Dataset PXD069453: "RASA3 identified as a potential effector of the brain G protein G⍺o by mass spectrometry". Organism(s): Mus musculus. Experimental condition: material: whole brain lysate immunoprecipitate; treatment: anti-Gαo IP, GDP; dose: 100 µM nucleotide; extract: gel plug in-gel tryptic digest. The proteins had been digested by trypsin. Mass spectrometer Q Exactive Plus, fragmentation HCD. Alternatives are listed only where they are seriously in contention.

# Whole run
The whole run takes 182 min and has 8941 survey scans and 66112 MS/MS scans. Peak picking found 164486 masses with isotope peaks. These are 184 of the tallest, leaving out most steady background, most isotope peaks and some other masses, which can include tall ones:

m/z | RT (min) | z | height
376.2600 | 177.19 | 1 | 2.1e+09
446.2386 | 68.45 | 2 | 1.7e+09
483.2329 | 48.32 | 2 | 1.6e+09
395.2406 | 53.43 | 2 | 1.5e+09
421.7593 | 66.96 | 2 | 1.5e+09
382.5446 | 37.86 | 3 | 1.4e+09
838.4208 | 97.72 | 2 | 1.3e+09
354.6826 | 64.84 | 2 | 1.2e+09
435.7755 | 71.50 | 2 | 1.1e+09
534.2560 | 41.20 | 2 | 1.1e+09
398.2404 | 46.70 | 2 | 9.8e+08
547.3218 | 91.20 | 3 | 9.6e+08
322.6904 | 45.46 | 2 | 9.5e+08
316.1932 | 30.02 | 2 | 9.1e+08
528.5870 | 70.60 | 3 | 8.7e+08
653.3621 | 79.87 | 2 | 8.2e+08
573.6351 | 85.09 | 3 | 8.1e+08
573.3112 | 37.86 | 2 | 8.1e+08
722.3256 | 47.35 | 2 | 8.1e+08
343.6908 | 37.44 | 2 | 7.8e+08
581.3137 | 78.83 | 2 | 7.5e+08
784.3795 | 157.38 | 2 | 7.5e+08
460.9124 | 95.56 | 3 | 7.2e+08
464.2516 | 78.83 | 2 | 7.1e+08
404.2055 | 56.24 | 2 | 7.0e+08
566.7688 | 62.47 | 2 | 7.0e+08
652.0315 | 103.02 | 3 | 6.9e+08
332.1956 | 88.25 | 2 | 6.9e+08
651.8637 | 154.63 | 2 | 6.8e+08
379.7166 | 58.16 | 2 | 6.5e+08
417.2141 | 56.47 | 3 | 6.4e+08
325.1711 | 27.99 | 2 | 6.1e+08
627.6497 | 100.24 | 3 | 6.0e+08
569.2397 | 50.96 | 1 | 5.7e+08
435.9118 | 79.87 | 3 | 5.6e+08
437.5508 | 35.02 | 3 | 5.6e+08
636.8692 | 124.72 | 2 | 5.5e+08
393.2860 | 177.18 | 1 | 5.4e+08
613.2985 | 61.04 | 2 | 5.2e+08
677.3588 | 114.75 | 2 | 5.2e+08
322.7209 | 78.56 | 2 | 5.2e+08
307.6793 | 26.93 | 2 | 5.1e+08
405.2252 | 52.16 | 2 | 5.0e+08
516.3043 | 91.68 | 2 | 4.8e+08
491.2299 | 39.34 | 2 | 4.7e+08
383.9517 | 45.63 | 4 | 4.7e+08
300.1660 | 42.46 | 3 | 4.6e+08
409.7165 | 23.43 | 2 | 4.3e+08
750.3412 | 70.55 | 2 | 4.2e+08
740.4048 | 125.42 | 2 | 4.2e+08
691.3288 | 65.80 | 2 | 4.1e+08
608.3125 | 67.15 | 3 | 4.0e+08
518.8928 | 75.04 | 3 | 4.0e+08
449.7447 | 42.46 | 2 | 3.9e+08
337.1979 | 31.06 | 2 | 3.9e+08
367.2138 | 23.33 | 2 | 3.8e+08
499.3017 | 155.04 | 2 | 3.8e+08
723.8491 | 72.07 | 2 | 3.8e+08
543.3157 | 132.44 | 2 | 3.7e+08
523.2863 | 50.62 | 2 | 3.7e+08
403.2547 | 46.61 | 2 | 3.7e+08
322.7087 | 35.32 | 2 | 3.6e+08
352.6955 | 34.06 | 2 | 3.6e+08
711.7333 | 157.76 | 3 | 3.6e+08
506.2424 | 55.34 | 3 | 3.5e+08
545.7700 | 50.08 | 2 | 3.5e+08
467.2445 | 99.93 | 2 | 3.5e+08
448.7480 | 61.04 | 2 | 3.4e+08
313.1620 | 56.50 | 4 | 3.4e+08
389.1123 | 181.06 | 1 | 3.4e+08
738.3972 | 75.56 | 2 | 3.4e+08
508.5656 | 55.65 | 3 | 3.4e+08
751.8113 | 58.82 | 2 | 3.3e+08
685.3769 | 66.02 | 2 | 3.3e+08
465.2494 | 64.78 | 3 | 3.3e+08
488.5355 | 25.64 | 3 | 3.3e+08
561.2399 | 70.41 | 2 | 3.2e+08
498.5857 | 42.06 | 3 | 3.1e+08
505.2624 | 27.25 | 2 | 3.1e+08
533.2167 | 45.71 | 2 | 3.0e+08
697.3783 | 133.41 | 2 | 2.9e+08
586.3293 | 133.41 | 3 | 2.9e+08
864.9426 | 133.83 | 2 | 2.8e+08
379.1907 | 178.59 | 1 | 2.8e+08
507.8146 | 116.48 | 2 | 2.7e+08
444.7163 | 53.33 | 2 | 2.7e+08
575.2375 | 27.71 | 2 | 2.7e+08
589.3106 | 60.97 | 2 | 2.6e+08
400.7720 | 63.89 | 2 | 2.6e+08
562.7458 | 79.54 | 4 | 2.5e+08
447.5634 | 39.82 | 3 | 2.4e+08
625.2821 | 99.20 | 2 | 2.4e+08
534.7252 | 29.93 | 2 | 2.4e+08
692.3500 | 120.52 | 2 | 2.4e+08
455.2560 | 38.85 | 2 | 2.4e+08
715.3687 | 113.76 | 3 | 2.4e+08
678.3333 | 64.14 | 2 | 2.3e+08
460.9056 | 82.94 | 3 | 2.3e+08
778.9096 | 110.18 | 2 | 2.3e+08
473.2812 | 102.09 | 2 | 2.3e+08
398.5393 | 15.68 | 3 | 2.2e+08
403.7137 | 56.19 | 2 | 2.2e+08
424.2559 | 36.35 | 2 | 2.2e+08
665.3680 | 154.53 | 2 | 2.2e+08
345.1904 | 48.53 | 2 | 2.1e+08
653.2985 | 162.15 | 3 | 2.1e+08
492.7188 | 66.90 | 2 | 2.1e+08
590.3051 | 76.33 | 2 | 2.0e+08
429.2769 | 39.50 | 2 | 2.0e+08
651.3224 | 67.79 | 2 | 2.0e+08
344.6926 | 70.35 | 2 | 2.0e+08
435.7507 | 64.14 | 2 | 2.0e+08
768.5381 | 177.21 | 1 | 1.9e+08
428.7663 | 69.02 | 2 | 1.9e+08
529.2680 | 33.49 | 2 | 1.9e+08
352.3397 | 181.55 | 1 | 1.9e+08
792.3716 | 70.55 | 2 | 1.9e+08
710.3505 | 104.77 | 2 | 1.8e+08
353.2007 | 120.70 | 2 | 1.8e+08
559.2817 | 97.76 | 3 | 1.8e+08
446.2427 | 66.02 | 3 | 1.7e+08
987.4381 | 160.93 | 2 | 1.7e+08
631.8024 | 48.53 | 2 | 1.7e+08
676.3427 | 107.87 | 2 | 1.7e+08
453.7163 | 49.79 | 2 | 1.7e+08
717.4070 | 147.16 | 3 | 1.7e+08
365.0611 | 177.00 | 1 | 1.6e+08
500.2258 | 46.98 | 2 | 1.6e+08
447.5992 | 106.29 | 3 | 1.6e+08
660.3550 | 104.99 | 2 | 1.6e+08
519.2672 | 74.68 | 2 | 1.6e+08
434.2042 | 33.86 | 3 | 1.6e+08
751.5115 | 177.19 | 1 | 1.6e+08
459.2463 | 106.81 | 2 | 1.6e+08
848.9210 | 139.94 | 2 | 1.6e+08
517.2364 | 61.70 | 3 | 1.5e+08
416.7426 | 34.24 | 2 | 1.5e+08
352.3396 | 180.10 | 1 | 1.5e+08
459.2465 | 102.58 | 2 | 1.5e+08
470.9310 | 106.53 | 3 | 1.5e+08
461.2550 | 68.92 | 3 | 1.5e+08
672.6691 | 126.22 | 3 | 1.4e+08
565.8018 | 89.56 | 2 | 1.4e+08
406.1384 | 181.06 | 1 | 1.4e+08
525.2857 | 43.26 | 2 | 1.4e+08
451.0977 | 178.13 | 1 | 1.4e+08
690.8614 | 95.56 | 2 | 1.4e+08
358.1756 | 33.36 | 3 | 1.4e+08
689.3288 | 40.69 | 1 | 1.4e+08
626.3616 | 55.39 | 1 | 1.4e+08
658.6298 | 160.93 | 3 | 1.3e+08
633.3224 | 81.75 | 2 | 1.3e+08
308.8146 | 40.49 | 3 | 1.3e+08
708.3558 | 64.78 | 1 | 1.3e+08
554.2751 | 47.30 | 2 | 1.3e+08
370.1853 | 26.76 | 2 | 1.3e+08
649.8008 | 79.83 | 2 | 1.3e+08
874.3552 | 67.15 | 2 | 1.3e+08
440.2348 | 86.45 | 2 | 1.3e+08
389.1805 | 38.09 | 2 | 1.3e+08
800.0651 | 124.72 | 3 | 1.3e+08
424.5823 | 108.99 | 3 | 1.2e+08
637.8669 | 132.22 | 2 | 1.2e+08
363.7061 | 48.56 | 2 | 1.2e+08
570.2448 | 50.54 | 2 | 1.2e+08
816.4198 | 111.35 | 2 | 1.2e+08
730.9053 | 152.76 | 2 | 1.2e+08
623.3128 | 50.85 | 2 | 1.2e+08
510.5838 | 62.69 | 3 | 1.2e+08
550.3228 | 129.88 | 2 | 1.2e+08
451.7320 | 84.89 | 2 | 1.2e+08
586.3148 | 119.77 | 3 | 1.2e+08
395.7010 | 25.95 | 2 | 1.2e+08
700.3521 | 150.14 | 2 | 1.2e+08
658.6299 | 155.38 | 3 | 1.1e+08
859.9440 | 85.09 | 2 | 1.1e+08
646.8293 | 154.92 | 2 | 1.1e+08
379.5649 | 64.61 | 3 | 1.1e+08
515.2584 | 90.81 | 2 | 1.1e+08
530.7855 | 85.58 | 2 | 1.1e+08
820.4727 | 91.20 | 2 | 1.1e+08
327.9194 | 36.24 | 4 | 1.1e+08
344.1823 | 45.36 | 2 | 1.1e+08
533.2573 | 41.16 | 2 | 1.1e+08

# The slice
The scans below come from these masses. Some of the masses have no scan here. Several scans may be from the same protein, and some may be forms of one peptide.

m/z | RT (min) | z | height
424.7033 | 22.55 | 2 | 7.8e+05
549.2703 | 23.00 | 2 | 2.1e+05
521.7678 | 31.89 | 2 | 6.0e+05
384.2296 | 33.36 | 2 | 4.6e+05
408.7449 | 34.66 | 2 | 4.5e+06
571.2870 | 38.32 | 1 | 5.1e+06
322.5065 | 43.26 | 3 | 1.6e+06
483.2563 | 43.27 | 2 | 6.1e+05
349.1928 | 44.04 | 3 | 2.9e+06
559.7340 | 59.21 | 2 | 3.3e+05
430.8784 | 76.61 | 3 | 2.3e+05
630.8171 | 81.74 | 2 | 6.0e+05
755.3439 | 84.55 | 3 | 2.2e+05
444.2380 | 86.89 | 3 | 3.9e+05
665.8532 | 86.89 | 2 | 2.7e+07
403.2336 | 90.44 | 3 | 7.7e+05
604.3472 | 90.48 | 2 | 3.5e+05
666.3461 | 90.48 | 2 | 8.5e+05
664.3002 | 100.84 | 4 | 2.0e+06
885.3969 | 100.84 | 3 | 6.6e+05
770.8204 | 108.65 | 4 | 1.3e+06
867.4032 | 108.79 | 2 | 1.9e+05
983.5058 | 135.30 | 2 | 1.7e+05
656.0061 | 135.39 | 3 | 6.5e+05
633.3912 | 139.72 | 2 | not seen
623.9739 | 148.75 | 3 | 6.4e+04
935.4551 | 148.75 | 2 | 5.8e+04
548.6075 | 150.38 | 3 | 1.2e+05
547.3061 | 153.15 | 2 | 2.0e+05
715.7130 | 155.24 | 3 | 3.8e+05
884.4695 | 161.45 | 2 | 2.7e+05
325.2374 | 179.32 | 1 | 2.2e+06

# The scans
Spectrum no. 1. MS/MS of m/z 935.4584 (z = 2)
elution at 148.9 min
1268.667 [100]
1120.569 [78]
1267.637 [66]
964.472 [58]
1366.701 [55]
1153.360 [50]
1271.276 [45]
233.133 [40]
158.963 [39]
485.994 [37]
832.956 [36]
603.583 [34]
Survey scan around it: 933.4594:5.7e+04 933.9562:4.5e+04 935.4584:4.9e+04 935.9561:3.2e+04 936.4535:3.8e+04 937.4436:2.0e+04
Labelled peaks:
- 964.47: y8+
- 1120.57: y10+ +GV
- 1267.64: y11+ +F
- 1366.70: y12+ +V
- 233.13: a2+
Candidate peptides: {"M(ox)IDQVFGVFESPELSR": 0.90}
From: Centrosomal protein of 170 kDa protein B (Cep170b, Q80U49)

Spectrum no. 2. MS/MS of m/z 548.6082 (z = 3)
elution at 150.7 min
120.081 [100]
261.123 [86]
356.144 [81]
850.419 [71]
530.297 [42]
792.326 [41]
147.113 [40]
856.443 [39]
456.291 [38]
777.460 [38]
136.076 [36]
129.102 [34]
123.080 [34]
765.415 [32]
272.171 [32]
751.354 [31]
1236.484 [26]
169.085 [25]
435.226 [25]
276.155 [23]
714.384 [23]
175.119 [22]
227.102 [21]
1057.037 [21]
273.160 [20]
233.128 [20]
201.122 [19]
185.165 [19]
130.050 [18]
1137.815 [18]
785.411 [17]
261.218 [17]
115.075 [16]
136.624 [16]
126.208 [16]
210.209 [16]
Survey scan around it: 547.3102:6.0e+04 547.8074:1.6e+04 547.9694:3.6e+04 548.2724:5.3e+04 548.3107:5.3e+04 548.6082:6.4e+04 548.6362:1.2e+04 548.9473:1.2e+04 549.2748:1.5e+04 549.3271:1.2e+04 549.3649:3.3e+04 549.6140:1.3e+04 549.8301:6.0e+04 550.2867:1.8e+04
Labelled peaks: nothing assigned
Candidate peptides: not identified

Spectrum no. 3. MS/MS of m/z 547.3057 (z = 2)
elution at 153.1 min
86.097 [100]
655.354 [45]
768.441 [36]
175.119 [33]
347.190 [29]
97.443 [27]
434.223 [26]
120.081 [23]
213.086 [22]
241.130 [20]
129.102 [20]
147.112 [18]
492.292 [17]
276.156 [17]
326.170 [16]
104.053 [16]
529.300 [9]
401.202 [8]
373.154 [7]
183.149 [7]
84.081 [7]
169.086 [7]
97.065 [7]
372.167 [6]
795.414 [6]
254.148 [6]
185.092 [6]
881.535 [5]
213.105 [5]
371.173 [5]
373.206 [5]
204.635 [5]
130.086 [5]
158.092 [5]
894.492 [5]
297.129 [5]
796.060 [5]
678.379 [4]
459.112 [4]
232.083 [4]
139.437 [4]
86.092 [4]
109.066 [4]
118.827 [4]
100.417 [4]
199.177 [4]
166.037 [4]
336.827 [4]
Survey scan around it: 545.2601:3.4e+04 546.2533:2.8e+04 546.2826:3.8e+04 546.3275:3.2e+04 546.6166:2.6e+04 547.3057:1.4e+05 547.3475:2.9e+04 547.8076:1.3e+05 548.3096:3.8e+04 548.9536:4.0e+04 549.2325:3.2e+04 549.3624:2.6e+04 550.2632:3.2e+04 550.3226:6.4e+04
Labelled peaks:
- 175.12: y1+ +R
- 492.29: y4+ +LFG
- 655.35: y5+ +Y
- 768.44: y6+ +L
- 881.54: y7+ +I
- 213.09: b2+ +DP
- 326.17: b3+ +I
- 158.09: y1-NH3+
- 185.09: a2+
- 86.10: imm L/I
- 120.08: imm F
Candidate peptides: {"DPILYLFGR": 0.99}
From: Testis-expressed protein 2 (Tex2, Q6ZPJ0)

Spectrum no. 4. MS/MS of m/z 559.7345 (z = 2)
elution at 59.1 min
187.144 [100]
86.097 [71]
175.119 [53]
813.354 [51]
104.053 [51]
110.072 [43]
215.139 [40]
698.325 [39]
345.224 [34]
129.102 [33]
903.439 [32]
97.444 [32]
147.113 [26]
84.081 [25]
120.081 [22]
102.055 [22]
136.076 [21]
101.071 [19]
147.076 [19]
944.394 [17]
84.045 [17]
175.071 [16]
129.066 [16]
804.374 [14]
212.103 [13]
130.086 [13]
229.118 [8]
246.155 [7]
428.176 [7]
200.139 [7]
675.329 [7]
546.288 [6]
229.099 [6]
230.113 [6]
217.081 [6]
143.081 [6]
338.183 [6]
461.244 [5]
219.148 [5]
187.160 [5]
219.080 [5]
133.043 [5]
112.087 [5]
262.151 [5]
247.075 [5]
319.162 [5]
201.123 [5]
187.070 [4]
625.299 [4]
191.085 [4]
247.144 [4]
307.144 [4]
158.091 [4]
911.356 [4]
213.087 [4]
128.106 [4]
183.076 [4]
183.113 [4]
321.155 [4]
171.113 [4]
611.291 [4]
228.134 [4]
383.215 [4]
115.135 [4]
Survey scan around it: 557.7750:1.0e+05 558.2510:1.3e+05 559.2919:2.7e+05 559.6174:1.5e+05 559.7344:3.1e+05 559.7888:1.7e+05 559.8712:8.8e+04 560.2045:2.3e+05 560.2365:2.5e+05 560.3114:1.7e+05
Labelled peaks:
- 175.12: y1+ +R
- 338.18: y2+ +Y
- 611.29: y4+ +C(cam)L
- 698.33: y5+ +S
- 813.35: y6+ +D
- 944.39: y7+ +M
- 175.07: b2+ +SS
- 158.09: y1-NH3+
- 321.16: y2-NH3+
- 147.08: a2+
- 86.10: imm L/I
- 104.05: imm M
- 112.09: imm R-NH3
- 133.04: imm C(cam)
- 136.08: imm Y
Candidate peptides: {"SSMDSC(cam)LYR": 0.99}
From: Protein TANC2 (Tanc2, A2A690)

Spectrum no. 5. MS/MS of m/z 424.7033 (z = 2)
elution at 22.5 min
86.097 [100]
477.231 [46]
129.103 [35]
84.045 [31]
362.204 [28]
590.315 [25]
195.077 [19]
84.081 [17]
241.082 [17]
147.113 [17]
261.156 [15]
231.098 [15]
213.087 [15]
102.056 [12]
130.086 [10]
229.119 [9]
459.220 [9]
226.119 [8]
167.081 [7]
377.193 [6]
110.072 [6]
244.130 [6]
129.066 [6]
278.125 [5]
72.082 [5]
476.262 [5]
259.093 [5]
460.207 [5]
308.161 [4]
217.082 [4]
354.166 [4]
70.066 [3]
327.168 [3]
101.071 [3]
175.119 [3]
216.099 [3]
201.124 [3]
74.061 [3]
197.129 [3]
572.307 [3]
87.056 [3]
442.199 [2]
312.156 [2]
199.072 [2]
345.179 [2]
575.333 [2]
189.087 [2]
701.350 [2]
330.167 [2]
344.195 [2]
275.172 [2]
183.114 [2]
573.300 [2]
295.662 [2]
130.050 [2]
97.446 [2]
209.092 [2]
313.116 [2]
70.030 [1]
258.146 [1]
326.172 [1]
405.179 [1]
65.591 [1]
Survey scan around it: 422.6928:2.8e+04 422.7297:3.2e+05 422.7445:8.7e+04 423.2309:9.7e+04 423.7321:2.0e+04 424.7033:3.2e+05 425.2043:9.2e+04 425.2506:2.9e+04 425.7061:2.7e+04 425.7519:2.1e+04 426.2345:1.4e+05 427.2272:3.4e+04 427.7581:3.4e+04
Labelled peaks:
- 147.11: y1+ +K
- 275.17: y2+ +Q
- 362.20: y3+ +S
- 590.32: y5+ +VE
- 295.66: y5++
- 259.09: b2+ +EE
- 129.10: y1-H2O+
- 130.09: y1-NH3+
- 258.15: y2-NH3+
- 344.20: y3-H2O+
- 345.18: y3-NH3+
- 572.31: y5-H2O+
- 701.35: y6-H2O+
- 241.08: b2-H2O+
- 102.06: a1+
- 231.10: a2+
- 330.17: a3+
- 72.08: imm V
- 84.05: imm E-H2O
- 84.08: imm K-NH3
- 101.07: imm Q
Candidate peptides: {"EEVESQK": 0.40, "ELEDTNK": 0.10, "none of these": 0.50}
Different peptides fit this precursor.
From: Serine protease FAM111A (Fam111a, Q9D2L9), if the peptide is right

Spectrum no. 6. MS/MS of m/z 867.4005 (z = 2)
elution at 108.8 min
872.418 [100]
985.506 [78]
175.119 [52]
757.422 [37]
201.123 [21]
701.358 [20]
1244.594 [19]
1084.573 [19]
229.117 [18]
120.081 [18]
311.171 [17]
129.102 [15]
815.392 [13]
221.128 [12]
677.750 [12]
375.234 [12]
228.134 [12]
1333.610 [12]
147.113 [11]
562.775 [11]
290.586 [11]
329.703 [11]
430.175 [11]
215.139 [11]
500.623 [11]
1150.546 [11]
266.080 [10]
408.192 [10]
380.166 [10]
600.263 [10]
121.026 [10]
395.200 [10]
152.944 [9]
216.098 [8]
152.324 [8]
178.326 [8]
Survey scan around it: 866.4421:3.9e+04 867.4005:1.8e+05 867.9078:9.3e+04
Labelled peaks:
- 175.12: y1+ +R
- 375.23: y3+ +SL
- 701.36: y5+ +YY
- 815.39: y6+ +N
- 872.42: y7+ +G
- 985.51: y8+ +I
- 1084.57: y9+ +V
- 1244.59: y10+ +C(cam)
- 229.12: b2+ +VE
- 201.12: a2+
Candidate peptides: {"VETC(cam)C(cam)VIGNYYSLR": 0.99}
From: Cell division cycle protein 23 homolog (Cdc23, Q8BGZ4)

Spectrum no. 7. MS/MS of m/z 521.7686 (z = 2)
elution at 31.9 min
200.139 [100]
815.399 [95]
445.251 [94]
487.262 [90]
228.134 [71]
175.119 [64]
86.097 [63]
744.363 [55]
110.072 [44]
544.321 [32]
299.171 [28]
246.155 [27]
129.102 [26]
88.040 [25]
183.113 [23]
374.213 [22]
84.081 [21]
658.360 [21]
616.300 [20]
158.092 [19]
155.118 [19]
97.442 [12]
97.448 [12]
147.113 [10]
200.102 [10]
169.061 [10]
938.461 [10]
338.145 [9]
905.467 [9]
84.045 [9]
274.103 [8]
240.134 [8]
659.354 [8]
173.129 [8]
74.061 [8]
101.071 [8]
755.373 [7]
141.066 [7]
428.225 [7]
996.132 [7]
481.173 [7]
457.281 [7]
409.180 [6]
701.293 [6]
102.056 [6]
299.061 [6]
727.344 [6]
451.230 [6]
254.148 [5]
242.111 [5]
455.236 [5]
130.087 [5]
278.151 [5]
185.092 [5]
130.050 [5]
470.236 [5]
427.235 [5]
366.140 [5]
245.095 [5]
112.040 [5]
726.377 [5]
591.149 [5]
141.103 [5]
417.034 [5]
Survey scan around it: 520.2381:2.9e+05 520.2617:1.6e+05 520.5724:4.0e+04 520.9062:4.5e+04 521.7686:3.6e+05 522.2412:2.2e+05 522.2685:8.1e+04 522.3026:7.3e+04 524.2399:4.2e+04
Labelled peaks:
- 175.12: y1+ +R
- 487.26: y4+ +PSQ
- 616.30: y5+ +E
- 744.36: y6+ +Q
- 815.40: y7+ +A
- 228.13: b2+ +NL
- 299.17: b3+ +A
- 158.09: y1-NH3+
- 470.24: y4-NH3+
- 200.14: a2+
- 185.09: PS internal
- 200.10: AQ internal
- 84.05: imm E-H2O
- 86.10: imm L/I
- 101.07: imm Q
- 102.06: imm E
Candidate peptides: {"NLAQEPSQR": 0.99}
From: Lethal(2) giant larvae protein homolog 1 (Llgl1, Q80Y17)

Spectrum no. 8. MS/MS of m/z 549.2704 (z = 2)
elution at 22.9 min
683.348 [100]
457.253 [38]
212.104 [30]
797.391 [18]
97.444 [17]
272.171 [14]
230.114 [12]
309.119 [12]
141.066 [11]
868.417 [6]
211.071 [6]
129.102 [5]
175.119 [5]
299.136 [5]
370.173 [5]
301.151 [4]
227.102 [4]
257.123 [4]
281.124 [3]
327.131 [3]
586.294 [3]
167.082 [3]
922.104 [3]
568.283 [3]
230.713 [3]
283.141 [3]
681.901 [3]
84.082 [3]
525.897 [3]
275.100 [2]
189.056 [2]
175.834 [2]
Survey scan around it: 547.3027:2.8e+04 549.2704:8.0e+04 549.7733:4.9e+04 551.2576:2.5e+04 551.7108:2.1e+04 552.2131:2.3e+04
Labelled peaks:
- 175.12: y1+ +R
- 457.25: y4+ +PAN
- 586.29: y5+ +E
- 683.35: y6+ +P
- 797.39: y7+ +N
- 230.11: b3+ +GTA
- 301.15: b4+ +A
- 568.28: y5-H2O+
- 141.07: b2-H2O+
- 212.10: b3-H2O+
- 283.14: b4-H2O+
- 227.10: PE internal
- 257.12: AAN internal
Candidate peptides: {"GTAANPEPANR": 0.99}
From: Centrosomal protein of 170 kDa protein B (Cep170b, Q80U49)

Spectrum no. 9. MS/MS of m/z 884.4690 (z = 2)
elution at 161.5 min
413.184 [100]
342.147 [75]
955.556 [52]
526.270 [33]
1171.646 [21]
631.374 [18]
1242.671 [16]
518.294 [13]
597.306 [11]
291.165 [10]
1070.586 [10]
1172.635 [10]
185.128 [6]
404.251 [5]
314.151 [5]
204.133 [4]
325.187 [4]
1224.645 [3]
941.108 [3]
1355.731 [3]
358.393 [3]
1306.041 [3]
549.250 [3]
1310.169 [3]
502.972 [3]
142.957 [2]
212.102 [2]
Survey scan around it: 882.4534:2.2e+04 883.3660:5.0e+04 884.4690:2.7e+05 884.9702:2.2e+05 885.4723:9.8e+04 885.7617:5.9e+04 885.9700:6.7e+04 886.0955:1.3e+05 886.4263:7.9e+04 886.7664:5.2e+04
Labelled peaks:
- 204.13: y2+ +GK
- 291.17: y3+ +S
- 404.25: y4+ +L
- 518.29: y5+ +N
- 631.37: y6+ +L
- 955.56: y9+ +PNI
- 1070.59: y10+ +D
- 1171.65: y11+ +T
- 1242.67: y12+ +A
- 1355.73: y13+ +L
- 342.15: b3+ +C(pyrocam)VV
- 413.18: b4+ +A
- 526.27: b5+ +L
- 597.31: b6+ +A
- 1224.65: y12-H2O+
- 314.15: a3+
- 185.13: AL internal
- 212.10: PN internal
- 325.19: PNI internal
Candidate peptides: {"C(pyrocam)VVALATDPNILNLSGK": 0.70, "none of these": 0.30}
From: Dehydrogenase/reductase SDR family member 1 (Dhrs1, Q99L04), if the peptide is right

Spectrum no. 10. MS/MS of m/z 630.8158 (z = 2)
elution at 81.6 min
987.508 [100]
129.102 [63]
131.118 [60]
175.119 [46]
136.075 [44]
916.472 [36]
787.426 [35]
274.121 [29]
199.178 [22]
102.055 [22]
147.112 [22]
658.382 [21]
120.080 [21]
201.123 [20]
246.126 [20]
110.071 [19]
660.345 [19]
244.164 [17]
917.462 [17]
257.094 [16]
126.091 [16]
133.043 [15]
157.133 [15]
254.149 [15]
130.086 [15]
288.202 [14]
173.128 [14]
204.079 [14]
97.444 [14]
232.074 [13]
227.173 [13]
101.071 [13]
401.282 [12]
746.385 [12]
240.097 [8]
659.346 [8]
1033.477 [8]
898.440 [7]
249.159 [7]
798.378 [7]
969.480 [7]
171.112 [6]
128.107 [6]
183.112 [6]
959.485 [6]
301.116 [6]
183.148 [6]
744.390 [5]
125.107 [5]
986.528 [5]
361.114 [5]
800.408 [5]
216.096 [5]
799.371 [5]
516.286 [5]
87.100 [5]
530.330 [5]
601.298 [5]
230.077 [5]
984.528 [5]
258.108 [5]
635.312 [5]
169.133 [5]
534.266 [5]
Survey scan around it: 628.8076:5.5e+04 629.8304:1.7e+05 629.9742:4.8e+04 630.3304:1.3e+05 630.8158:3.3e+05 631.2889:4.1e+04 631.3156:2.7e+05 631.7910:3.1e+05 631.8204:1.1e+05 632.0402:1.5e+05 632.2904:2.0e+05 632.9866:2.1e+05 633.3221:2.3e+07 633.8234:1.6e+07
Labelled peaks:
- 175.12: y1+ +R
- 288.20: y2+ +L
- 401.28: y3+ +L
- 530.33: y4+ +E
- 658.38: y5+ +Q
- 787.43: y6+ +E
- 916.47: y7+ +E
- 987.51: y8+ +A
- 274.12: b2+ +LC(cam)
- 246.13: a2+
- 361.11: C(cam)AE internal
- 101.07: imm Q
- 102.06: imm E
- 133.04: imm C(cam)
Candidate peptides: {"LC(cam)AEEQELLR": 0.99}
From: Cell division cycle protein 16 homolog (Cdc16, Q8R349)

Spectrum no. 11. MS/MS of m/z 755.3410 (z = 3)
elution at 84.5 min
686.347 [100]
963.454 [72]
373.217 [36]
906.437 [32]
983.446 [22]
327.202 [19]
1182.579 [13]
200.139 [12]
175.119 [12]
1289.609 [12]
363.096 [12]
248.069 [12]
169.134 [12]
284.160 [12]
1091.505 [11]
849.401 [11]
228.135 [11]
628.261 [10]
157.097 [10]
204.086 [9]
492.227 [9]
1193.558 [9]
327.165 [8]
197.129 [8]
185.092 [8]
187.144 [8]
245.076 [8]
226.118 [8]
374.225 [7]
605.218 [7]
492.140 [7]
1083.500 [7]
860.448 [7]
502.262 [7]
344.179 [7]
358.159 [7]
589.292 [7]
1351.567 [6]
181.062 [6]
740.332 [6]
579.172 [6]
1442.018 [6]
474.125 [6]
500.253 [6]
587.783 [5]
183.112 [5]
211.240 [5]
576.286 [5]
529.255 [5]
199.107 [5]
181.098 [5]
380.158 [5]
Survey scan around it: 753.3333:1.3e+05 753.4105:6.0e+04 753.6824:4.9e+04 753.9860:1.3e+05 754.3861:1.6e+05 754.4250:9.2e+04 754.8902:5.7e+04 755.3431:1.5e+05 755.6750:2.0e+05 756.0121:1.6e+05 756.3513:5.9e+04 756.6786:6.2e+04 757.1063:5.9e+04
Labelled peaks:
- 175.12: y1+ +R
- 373.22: y3+ +PT
- 502.26: y4+ +E
- 589.29: y5+ +S
- 686.35: y6+ +P
- 849.40: y7+ +Y
- 906.44: y8+ +G
- 963.45: y9+ +G
- 1091.51: y10+ +Q
- 1289.61: y12+ +PT
- 248.07: b2+ +SC(cam)
- 363.10: b3+ +D
- 492.14: b4+ +E
- 605.22: b5+ +L
- 587.78: y11-H2O++
- 474.13: b4-H2O+
- 157.10: SP-CO internal
- 169.13: PV-CO internal
- 181.10: PT-H2O internal
- 185.09: SP internal
- 197.13: PV internal
- 199.11: PT internal
- 245.08: DE internal
- 284.16: SPV internal
- 327.17: PTQ internal
- 358.16: DEL internal
Candidate peptides: {"SC(cam)DELSPVSPTQGGYPSEPTR": 0.99}
From: Protein TANC2 (Tanc2, A2A690)

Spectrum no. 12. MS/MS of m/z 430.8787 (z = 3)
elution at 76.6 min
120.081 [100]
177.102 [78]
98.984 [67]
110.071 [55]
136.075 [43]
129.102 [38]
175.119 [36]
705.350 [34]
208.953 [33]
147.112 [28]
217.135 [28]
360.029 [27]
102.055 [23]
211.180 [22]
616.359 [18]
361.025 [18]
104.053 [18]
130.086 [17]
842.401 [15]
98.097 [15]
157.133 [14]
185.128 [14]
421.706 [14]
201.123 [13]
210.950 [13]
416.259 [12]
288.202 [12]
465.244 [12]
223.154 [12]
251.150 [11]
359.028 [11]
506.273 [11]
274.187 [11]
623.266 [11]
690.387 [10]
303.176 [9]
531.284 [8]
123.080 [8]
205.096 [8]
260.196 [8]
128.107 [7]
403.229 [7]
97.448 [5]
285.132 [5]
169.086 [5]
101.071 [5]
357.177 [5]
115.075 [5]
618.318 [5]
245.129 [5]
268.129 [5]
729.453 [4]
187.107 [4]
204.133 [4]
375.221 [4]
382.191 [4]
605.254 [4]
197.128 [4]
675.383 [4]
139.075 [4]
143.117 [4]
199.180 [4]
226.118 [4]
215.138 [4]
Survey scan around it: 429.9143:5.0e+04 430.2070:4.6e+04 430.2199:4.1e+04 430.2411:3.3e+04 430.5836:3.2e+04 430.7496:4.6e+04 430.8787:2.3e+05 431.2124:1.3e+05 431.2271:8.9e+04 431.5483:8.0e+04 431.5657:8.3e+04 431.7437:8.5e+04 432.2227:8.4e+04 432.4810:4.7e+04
Labelled peaks:
- 175.12: y1+ +R
- 303.18: y2+ +Q
- 416.26: y3+ +I
- 531.28: y4+ +D
- 618.32: y5+ +S
- 705.35: y6+ +S
- 842.40: y7+ +H
- 421.71: y7++
- 205.10: b2+ +GF
- 177.10: a2+
- 357.18: DIQ internal
- 101.07: imm Q
- 110.07: imm H
- 120.08: imm F
Candidate peptides: {"GFPFHSSDIQR": 0.99}
From: Amyloid beta precursor like protein 1 (Aplp1, Q03157)

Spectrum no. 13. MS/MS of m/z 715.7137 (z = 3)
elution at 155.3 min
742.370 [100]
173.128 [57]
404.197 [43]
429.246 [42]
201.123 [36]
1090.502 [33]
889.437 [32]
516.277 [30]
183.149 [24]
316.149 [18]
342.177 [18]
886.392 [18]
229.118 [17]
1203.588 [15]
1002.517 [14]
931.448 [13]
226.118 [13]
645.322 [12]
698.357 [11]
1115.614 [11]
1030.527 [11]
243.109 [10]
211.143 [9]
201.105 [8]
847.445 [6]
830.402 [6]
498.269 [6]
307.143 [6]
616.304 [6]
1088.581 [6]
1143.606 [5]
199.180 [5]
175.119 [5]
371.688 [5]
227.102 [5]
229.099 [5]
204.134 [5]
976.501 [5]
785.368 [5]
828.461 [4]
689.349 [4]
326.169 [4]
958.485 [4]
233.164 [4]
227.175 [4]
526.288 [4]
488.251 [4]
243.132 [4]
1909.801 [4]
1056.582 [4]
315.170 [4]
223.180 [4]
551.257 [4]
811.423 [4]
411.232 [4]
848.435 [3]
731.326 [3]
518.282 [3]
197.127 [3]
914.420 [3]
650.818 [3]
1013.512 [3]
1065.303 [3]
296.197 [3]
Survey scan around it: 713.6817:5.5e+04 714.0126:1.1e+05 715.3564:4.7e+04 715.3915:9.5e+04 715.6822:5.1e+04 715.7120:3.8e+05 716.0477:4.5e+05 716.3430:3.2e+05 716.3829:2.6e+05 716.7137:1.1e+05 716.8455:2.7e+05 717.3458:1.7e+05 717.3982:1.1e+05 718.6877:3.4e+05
Labelled peaks:
- 204.13: y2+ +GK
- 429.25: y4+ +PQ
- 516.28: y5+ +S
- 645.32: y6+ +E
- 742.37: y7+ +P
- 371.69: y7++
- 889.44: y8+ +F
- 1002.52: y9+ +L
- 1115.61: y10+ +L
- 201.12: b2+ +SL
- 316.15: b3+ +D
- 526.29: b5+ +PL
- 689.35: b6+ +Y
- 931.45: b8+ +NQ
- 1030.53: b9+ +V
- 1143.61: b10+ +L
- 315.17: y3-NH3+
- 411.23: y4-H2O+
- 498.27: y5-H2O+
- 914.42: b8-NH3+
- 173.13: a2+
- 183.15: PL-CO internal
- 199.18: LL-CO internal
- 211.14: PL internal
- 226.12: PQ internal
- 227.10: PE internal
- 227.18: LL internal
- 229.12: LD internal
- 243.11: NQ internal
- 326.17: LDP internal
- 342.18: NQV internal
- 488.25: PLYN internal
- 616.30: PLYNQ internal
Candidate peptides: {"SLDPLYNQVLLFPESPQGK": 0.99}
From: Regulating synaptic membrane exocytosis protein 4 (Rims4, P60191)
Apparently also in the isolation window: MPLGFTFSFPC(cam)K (2+), giving b2+ 229.10, y2+ 307.14, y3+ 404.20, y6+ 785.37, y9+ 1090.50, y10+ 1203.59

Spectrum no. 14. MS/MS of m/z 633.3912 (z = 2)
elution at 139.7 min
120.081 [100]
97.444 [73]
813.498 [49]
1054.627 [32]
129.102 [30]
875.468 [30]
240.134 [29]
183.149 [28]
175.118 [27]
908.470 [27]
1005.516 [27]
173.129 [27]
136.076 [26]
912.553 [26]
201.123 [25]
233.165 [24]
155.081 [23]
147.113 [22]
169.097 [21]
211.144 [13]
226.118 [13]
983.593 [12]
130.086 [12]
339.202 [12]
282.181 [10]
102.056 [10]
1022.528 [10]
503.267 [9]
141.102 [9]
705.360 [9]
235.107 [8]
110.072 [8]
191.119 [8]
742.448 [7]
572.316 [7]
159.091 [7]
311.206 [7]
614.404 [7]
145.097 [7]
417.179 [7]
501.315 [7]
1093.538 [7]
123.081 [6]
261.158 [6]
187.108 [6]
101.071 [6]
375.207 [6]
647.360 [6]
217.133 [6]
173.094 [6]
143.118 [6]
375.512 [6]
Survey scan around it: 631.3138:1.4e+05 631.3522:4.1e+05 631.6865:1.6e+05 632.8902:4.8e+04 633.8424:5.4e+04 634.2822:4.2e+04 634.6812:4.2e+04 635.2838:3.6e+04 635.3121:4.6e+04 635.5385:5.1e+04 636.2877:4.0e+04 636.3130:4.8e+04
Labelled peaks:
- 175.12: y1+ +R
- 501.32: y4+ +VNL
- 614.40: y5+ +L
- 742.45: y6+ +Q
- 813.50: y7+ +A
- 912.55: y8+ +V
- 983.59: y9+ +A
- 1054.63: y10+ +A
- 211.14: b2+ +LP
- 282.18: b3+ +A
- 183.15: a2+
- 240.13: PAA internal
- 339.20: PAAV internal
- 101.07: imm Q
Candidate peptides: {"LPAAVAQLVNLR selected as M+1": 0.99}
From: Volume-regulated anion channel subunit LRRC8B (Lrrc8b, Q5DU41)

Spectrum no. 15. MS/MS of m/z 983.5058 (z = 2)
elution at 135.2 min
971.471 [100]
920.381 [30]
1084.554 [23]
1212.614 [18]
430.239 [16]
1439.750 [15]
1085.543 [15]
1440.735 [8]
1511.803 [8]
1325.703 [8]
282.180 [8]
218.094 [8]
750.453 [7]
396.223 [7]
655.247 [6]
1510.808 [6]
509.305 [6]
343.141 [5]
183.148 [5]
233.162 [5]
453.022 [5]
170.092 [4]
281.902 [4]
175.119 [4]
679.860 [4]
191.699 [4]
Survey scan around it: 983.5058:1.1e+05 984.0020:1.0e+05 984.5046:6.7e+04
Labelled peaks:
- 175.12: y1+ +R
- 430.24: y4+ +PSA
- 971.47: y9+
- 1084.55: y10+ +I
- 1212.61: y11+ +Q
- 1325.70: y12+ +L
- 1439.75: y13+ +N
- 1510.81: y14+ +A
- 343.14: b3+ +NMP
- 218.09: a2+
- 282.18: PLA internal
- 396.22: PLAN internal
- 509.31: PLANL internal
- 1511.80: y14+ iso1
Candidate peptides: {"NMPLANLQIPNC(cam)GLPSAR": 0.99}
From: BDNF/NT-3 growth factors receptor (Ntrk2, P15209)

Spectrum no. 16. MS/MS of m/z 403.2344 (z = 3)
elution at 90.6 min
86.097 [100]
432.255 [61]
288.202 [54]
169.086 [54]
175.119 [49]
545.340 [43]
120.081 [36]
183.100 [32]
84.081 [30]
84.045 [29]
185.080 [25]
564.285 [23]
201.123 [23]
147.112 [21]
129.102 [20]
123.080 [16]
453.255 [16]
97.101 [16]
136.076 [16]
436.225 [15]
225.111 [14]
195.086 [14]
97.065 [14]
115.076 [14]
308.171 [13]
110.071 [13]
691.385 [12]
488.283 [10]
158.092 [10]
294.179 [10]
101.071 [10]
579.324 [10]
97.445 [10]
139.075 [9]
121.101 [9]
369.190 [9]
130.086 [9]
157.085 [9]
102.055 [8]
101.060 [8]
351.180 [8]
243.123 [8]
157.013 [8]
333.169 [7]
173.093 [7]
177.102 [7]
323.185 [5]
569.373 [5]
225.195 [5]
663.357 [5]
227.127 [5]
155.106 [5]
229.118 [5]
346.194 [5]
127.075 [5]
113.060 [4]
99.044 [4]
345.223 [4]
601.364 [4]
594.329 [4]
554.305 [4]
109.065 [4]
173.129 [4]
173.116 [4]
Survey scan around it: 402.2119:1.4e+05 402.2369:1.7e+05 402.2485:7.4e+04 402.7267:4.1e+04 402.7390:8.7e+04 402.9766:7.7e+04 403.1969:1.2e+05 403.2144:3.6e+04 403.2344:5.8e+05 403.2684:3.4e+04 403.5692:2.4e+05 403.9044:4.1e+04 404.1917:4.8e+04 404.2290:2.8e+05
Labelled peaks:
- 175.12: y1+ +R
- 288.20: y2+ +L
- 345.22: y3+ +G
- 173.12: y3++
- 432.26: y4+ +S
- 545.34: y5+ +L
- 195.09: b2+ +GH
- 308.17: b3+ +L
- 436.23: b4+ +Q
- 564.29: b5+ +Q
- 663.36: b6+ +V
- 158.09: y1-NH3+
- 173.13: LS-CO internal
- 201.12: LS internal
- 84.05: imm Q-NH3
- 86.10: imm L/I
- 101.07: imm Q
- 110.07: imm H
Candidate peptides: {"GHLQQVLSGLR": 0.99}
From: Tubulin-specific chaperone D (Tbcd, Q8BYA0)

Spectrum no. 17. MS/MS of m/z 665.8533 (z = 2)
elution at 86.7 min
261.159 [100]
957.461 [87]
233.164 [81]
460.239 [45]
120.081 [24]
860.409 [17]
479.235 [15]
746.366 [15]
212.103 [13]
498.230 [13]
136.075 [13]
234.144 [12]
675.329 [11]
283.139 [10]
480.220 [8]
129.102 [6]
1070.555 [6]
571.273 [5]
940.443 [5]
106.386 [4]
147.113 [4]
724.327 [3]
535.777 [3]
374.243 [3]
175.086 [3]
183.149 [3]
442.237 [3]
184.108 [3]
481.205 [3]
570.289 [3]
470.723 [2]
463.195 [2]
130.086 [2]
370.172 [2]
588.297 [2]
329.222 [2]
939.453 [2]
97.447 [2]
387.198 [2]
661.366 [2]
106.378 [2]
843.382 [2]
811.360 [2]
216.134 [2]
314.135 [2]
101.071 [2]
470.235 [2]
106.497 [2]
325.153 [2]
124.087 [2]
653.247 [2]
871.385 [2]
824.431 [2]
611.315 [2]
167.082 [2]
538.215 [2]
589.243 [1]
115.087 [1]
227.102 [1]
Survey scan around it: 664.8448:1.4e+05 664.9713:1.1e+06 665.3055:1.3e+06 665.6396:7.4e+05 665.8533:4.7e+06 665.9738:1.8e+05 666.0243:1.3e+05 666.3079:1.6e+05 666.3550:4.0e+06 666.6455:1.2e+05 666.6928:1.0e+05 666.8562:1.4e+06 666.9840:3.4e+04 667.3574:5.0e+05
Labelled peaks:
- 147.11: y1+ +K
- 234.14: y2+ +S
- 460.24: y4+ +PE
- 588.30: y5+ +Q
- 675.33: y6+ +S
- 746.37: y7+ +A
- 860.41: y8+ +N
- 957.46: y9+ +P
- 479.24: y9++
- 1070.56: y10+ +I
- 535.78: y10++
- 261.16: b2+ +FL
- 374.24: b3+ +I
- 129.10: y1-H2O+
- 130.09: y1-NH3+
- 216.13: y2-H2O+
- 570.29: y5-H2O+
- 571.27: y5-NH3+
- 843.38: y8-NH3+
- 939.45: y9-H2O+
- 940.44: y9-NH3+
- 470.72: y9-NH3++
- 233.16: a2+
- 184.11: PN-CO internal
- 212.10: PN internal
- 227.10: PE internal
- 283.14: PNA internal
- 314.14: PES internal
- 370.17: PNAS internal
- 498.23: PNASQ internal
- 101.07: imm Q
- 120.08: imm F
Candidate peptides: {"FLIPNASQPESK": 0.99}
From: 14-3-3 protein zeta/delta (Ywhaz, P63101)

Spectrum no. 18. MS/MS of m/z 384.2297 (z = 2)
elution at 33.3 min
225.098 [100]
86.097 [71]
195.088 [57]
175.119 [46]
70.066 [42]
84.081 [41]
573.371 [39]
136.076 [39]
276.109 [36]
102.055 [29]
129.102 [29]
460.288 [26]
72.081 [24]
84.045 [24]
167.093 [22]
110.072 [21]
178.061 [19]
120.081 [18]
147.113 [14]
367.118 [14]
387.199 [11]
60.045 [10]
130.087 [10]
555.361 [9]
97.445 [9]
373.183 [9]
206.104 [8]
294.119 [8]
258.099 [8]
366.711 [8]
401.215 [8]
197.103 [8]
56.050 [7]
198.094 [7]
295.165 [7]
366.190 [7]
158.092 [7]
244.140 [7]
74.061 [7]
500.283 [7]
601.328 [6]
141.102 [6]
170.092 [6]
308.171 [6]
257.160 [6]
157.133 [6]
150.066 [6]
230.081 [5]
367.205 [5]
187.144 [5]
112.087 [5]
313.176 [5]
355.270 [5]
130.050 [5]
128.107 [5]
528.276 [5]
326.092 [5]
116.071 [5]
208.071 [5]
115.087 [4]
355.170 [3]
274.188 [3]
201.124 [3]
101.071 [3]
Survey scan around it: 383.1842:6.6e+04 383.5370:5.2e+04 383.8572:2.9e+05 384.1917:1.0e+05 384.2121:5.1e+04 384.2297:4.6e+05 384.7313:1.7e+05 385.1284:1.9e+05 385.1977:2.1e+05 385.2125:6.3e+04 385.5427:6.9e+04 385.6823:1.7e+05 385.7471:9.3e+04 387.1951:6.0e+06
Labelled peaks:
- 175.12: y1+ +R
- 274.19: y2+ +V
- 460.29: y4+ +SV
- 573.37: y5+ +L
- 195.09: b2+ +GH
- 308.17: b3+ +L
- 158.09: y1-NH3+
- 257.16: y2-NH3+
- 555.36: y5-H2O+
- 167.09: a2+
- 60.05: imm S
- 72.08: imm V
- 86.10: imm L/I
- 110.07: imm H
- 112.09: imm R-NH3
Candidate peptides: {"GHLSVVR": 0.80, "none of these": 0.20}
From: Protein TANC2 (Tanc2, A2A690), if the peptide is right

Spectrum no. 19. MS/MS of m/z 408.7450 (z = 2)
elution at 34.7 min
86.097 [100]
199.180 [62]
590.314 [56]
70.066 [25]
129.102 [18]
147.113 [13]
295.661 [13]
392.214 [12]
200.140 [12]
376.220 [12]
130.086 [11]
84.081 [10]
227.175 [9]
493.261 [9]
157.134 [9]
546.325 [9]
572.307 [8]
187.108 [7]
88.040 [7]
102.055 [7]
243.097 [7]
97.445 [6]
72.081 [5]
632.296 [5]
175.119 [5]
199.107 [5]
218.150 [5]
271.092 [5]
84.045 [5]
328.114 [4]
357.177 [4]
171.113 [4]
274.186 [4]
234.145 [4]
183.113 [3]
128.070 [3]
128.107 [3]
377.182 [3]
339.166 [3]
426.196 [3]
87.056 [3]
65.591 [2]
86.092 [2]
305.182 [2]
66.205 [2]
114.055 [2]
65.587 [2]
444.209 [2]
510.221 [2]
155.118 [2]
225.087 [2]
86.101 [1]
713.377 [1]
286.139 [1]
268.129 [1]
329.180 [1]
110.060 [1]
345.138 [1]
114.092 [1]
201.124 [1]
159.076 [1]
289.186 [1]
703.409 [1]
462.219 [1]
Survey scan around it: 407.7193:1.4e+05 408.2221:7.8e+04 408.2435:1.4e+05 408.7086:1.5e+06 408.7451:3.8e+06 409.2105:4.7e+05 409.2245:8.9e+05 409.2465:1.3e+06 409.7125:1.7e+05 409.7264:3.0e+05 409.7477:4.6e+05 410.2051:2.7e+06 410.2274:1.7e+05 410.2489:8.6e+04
Labelled peaks:
- 147.11: y1+ +K
- 234.15: y2+ +S
- 305.18: y3+ +A
- 392.21: y4+ +S
- 493.26: y5+ +T
- 590.31: y6+ +P
- 295.66: y6++
- 227.18: b2+ +II
- 129.10: y1-H2O+
- 130.09: y1-NH3+
- 572.31: y6-H2O+
- 199.18: a2+
- 159.08: SA internal
- 171.11: PT-CO internal
- 199.11: PT internal
- 268.13: PTS-H2O internal
- 286.14: PTS internal
- 357.18: PTSA internal
- 444.21: PTSAS internal
- 70.07: imm P
- 84.08: imm K-NH3
- 86.10: imm L/I
Candidate peptides: {"IIPTSASK": 0.99}
From: Vesicle-associated membrane protein-associated protein B (Vapb, Q9QY76)

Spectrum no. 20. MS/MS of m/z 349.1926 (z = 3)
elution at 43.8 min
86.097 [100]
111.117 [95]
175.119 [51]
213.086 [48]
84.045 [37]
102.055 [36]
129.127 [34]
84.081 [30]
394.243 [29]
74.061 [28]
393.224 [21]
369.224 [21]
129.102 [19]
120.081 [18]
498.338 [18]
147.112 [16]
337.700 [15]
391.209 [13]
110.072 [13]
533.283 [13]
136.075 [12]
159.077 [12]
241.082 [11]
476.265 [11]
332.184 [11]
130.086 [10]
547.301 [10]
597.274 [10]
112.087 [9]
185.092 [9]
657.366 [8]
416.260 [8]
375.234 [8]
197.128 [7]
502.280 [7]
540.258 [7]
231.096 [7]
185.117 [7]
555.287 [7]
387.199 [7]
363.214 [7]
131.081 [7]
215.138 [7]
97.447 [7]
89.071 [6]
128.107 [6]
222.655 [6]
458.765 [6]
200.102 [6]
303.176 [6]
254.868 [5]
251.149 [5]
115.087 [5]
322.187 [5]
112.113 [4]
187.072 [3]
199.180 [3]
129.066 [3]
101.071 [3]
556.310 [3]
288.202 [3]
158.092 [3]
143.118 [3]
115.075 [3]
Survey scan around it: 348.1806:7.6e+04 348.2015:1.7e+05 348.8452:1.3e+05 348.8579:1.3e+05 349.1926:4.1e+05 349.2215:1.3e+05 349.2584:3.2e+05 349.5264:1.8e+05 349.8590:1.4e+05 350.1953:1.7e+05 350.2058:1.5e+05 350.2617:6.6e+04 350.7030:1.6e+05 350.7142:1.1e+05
Labelled peaks:
- 175.12: y1+ +R
- 369.22: y3+ +PP
- 185.12: y3++
- 555.29: y5+ +GE
- 391.21: b3+ +RSF
- 547.30: b5+ +VG
- 387.20: b7++ +EP
- 158.09: y1-NH3+
- 363.21: a3+
- 84.05: imm E-H2O
- 102.06: imm E
- 112.09: imm R-NH3
- 120.08: imm F
Candidate peptides: {"RSFVGEPPR selected as M+1": 0.98}
From: Intercellular adhesion molecule 5 (Icam5, Q60625)

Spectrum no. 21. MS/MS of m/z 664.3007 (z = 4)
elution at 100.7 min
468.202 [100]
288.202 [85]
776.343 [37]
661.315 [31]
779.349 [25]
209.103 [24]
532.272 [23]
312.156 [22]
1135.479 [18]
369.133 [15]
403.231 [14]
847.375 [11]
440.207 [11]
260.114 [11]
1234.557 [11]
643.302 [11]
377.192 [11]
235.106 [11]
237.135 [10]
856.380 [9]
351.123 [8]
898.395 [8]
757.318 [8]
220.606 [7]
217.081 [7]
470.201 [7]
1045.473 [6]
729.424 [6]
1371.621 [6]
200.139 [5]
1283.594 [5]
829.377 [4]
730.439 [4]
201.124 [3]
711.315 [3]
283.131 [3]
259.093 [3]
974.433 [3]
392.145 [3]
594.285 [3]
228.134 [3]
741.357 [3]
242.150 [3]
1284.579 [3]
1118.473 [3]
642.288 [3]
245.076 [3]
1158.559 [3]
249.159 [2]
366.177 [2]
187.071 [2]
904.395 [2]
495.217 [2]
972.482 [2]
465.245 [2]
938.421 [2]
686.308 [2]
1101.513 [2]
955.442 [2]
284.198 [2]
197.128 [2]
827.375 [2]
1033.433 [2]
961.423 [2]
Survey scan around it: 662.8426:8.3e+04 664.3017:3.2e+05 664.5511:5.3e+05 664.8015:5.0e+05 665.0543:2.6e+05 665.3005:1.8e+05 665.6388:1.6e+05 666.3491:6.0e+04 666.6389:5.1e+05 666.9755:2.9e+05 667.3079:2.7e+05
Labelled peaks:
- 288.20: y2+ +IR
- 403.23: y3+ +D
- 532.27: y4+ +E
- 661.32: y5+ +E
- 776.34: y6+ +D
- 847.38: y7+ +A
- 961.42: y8+ +N
- 1135.48: y10+ +SS
- 1234.56: y11+ +V
- 1371.62: y12+ +H
- 686.31: y12++
- 938.42: y16++
- 1045.47: y18++ +VD
- 209.10: b2+ +HA
- 369.13: b3+ +C(cam)
- 468.20: b4+ +V
- 283.13: b5++ +P
- 779.35: b7+ +VD
- 642.29: b11++
- 904.40: b16++
- 643.30: y5-H2O+
- 829.38: y7-H2O+
- 856.38: y15-NH3++
- 351.12: b3-H2O+
- 440.21: a4+
- 187.07: AD internal
- 197.13: VP internal
- 217.08: DE-CO internal
- 237.14: VH internal
- 245.08: DE internal
- 259.09: EE internal
- 312.16: PVD internal
- 366.18: EVH internal
- 392.15: DFE internal
- 465.25: EVHV internal
- 495.22: EEVH internal
Candidate peptides: {"HAC(cam)VPVDFEEVHVSSNADEEDIR": 0.99}
From: Isocitrate dehydrogenase [NAD] subunit gamma 1, mitochondrial (Idh3g, P70404)

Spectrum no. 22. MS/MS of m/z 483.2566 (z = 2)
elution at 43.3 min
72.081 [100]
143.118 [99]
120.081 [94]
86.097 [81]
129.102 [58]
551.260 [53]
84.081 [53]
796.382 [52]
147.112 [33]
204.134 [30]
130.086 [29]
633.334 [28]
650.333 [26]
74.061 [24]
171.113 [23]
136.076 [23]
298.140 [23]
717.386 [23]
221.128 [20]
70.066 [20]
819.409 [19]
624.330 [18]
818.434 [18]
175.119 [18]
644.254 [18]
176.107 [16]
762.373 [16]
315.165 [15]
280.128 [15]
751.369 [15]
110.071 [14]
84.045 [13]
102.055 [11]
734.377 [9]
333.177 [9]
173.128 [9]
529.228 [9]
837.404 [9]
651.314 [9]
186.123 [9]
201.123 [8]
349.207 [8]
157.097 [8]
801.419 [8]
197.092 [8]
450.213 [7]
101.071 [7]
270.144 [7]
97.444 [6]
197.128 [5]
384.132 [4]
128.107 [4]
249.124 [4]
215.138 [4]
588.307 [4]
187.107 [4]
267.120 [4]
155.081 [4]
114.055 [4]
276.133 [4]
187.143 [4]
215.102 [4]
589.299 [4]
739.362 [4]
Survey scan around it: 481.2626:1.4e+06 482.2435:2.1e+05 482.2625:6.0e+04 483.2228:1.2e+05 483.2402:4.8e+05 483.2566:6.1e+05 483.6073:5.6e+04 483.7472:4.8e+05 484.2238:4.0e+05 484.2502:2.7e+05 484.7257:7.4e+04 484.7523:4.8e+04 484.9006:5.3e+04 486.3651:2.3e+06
Labelled peaks:
- 147.11: y1+ +K
- 204.13: y2+ +G
- 333.18: y3+ +E
- 717.39: y6+ +LRD
- 818.43: y7+ +T
- 249.12: b2+ +FT
- 633.33: b5+ +LRD
- 762.37: b6+ +E
- 819.41: b7+ +G
- 129.10: y1-H2O+
- 130.09: y1-NH3+
- 186.12: y2-H2O+
- 187.11: y2-NH3+
- 315.17: y3-H2O+
- 801.42: y7-NH3+
- 221.13: a2+
- 734.38: a6+
- 74.06: imm T
- 84.05: imm E-H2O
- 84.08: imm K-NH3
- 86.10: imm L/I
- 102.06: imm E
- 120.08: imm F
Candidate peptides: {"FTLRDEGK": 0.99}
From: Eukaryotic peptide chain release factor GTP-binding subunit ERF3A (Gspt1, Q8R050) (or a close relative)

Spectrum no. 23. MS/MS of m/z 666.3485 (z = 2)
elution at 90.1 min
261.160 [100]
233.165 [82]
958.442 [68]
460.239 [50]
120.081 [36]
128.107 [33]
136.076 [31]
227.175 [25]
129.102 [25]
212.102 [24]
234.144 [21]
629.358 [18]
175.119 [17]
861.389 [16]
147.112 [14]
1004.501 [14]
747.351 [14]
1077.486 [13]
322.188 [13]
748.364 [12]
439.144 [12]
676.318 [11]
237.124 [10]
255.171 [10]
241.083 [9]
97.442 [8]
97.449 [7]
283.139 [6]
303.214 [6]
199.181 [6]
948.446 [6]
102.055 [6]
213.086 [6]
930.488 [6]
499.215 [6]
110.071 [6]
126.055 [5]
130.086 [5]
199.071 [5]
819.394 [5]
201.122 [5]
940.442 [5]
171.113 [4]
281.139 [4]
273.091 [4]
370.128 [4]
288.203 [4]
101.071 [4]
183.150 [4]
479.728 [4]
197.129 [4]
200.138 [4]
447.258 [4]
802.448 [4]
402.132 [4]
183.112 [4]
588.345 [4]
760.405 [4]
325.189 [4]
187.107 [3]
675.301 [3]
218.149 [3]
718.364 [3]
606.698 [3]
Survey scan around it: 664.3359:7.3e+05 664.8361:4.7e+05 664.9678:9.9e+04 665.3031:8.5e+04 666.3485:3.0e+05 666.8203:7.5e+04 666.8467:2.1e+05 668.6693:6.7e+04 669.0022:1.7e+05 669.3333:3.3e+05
Against scan 17, this peptide measures about 0.99 Da heavier. Shared peaks include scan 17's b2+, y1+, y2+ and y4+. Shifted by that mass, divided by the ion's charge: scan 17's y6+ to 676.32, y7+ to 747.35, y8+ to 861.39, y9+ to 958.44, y9++ to 479.73.
Labelled peaks:
- 147.11: y1+ +K
- 234.14: y2+ +S
- 460.24: y4+ +PE
- 676.32: y6+ +SQ(deam)
- 747.35: y7+ +A
- 861.39: y8+ +N
- 958.44: y9+ +P
- 479.73: y9++
- 261.16: b2+ +FL
- 129.10: y1-H2O+
- 130.09: y1-NH3+
- 940.44: y9-H2O+
- 233.17: a2+
- 199.18: LI-CO internal
- 212.10: PN internal
- 227.18: LI internal
- 283.14: PNA internal
- 325.19: IPN internal
- 499.22: PNASQ(deam) internal
- 102.06: imm E
- 120.08: imm F
Candidate peptides: {"FLIPNASQ(deam)PESK": 0.98}
From: 14-3-3 protein zeta/delta (Ywhaz, P63101)

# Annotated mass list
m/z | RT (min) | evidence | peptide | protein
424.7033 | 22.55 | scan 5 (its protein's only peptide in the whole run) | EEVESQK (only a guess) | Fam111a, if the peptide is right (rests on one peptide)
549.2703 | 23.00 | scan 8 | GTAANPEPANR | Cep170b
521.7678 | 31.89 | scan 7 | NLAQEPSQR | Llgl1
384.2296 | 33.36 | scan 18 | GHLSVVR (uncertain) | Tanc2, if the peptide is right
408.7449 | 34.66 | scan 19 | IIPTSASK | Vapb
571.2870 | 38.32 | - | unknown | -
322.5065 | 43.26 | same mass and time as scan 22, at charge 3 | FTLRDEGK | Gspt1 (or a close relative)
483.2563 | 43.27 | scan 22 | FTLRDEGK | Gspt1 (or a close relative)
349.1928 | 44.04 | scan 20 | RSFVGEPPR selected as M+1 | Icam5
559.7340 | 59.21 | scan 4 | SSMDSC(cam)LYR | Tanc2
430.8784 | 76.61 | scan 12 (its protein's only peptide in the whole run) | GFPFHSSDIQR | Aplp1 (rests on one peptide)
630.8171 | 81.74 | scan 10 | LC(cam)AEEQELLR | Cdc16
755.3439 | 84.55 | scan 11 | SC(cam)DELSPVSPTQGGYPSEPTR | Tanc2
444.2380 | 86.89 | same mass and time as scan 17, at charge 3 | FLIPNASQPESK | Ywhaz
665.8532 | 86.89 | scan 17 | FLIPNASQPESK | Ywhaz
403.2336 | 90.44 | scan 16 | GHLQQVLSGLR | Tbcd
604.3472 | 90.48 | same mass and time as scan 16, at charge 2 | GHLQQVLSGLR | Tbcd
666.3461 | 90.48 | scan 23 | FLIPNASQ(deam)PESK | Ywhaz
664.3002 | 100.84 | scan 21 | HAC(cam)VPVDFEEVHVSSNADEEDIR | Idh3g
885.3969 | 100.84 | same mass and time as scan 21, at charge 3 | HAC(cam)VPVDFEEVHVSSNADEEDIR | Idh3g
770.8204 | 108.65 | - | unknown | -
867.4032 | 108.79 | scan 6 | VETC(cam)C(cam)VIGNYYSLR | Cdc23
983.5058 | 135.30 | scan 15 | NMPLANLQIPNC(cam)GLPSAR | Ntrk2
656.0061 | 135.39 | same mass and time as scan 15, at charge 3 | NMPLANLQIPNC(cam)GLPSAR | Ntrk2
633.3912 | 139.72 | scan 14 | LPAAVAQLVNLR selected as M+1 | Lrrc8b
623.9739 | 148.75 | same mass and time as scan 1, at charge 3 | M(ox)IDQVFGVFESPELSR | Cep170b
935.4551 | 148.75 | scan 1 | M(ox)IDQVFGVFESPELSR | Cep170b
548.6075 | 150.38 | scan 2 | unknown | -
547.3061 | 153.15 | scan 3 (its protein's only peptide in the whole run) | DPILYLFGR | Tex2 (rests on one peptide)
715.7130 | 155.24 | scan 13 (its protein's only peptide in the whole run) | SLDPLYNQVLLFPESPQGK | Rims4 (rests on one peptide)
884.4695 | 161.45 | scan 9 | C(pyrocam)VVALATDPNILNLSGK (uncertain) | Dhrs1, if the peptide is right
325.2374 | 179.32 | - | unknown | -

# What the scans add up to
- Scans 1 and 8: 2 peptides of Centrosomal protein of 170 kDa protein B (Cep170b, Q80U49). These scans cover residues 585-600 and 1132-1142 of its 1574 residues.
- Scans 4 and 11: 2 peptides of Protein TANC2 (Tanc2, A2A690). These scans cover residues 219-227 and 1823-1843 of its 1994 residues. Scan 18 may belong here too.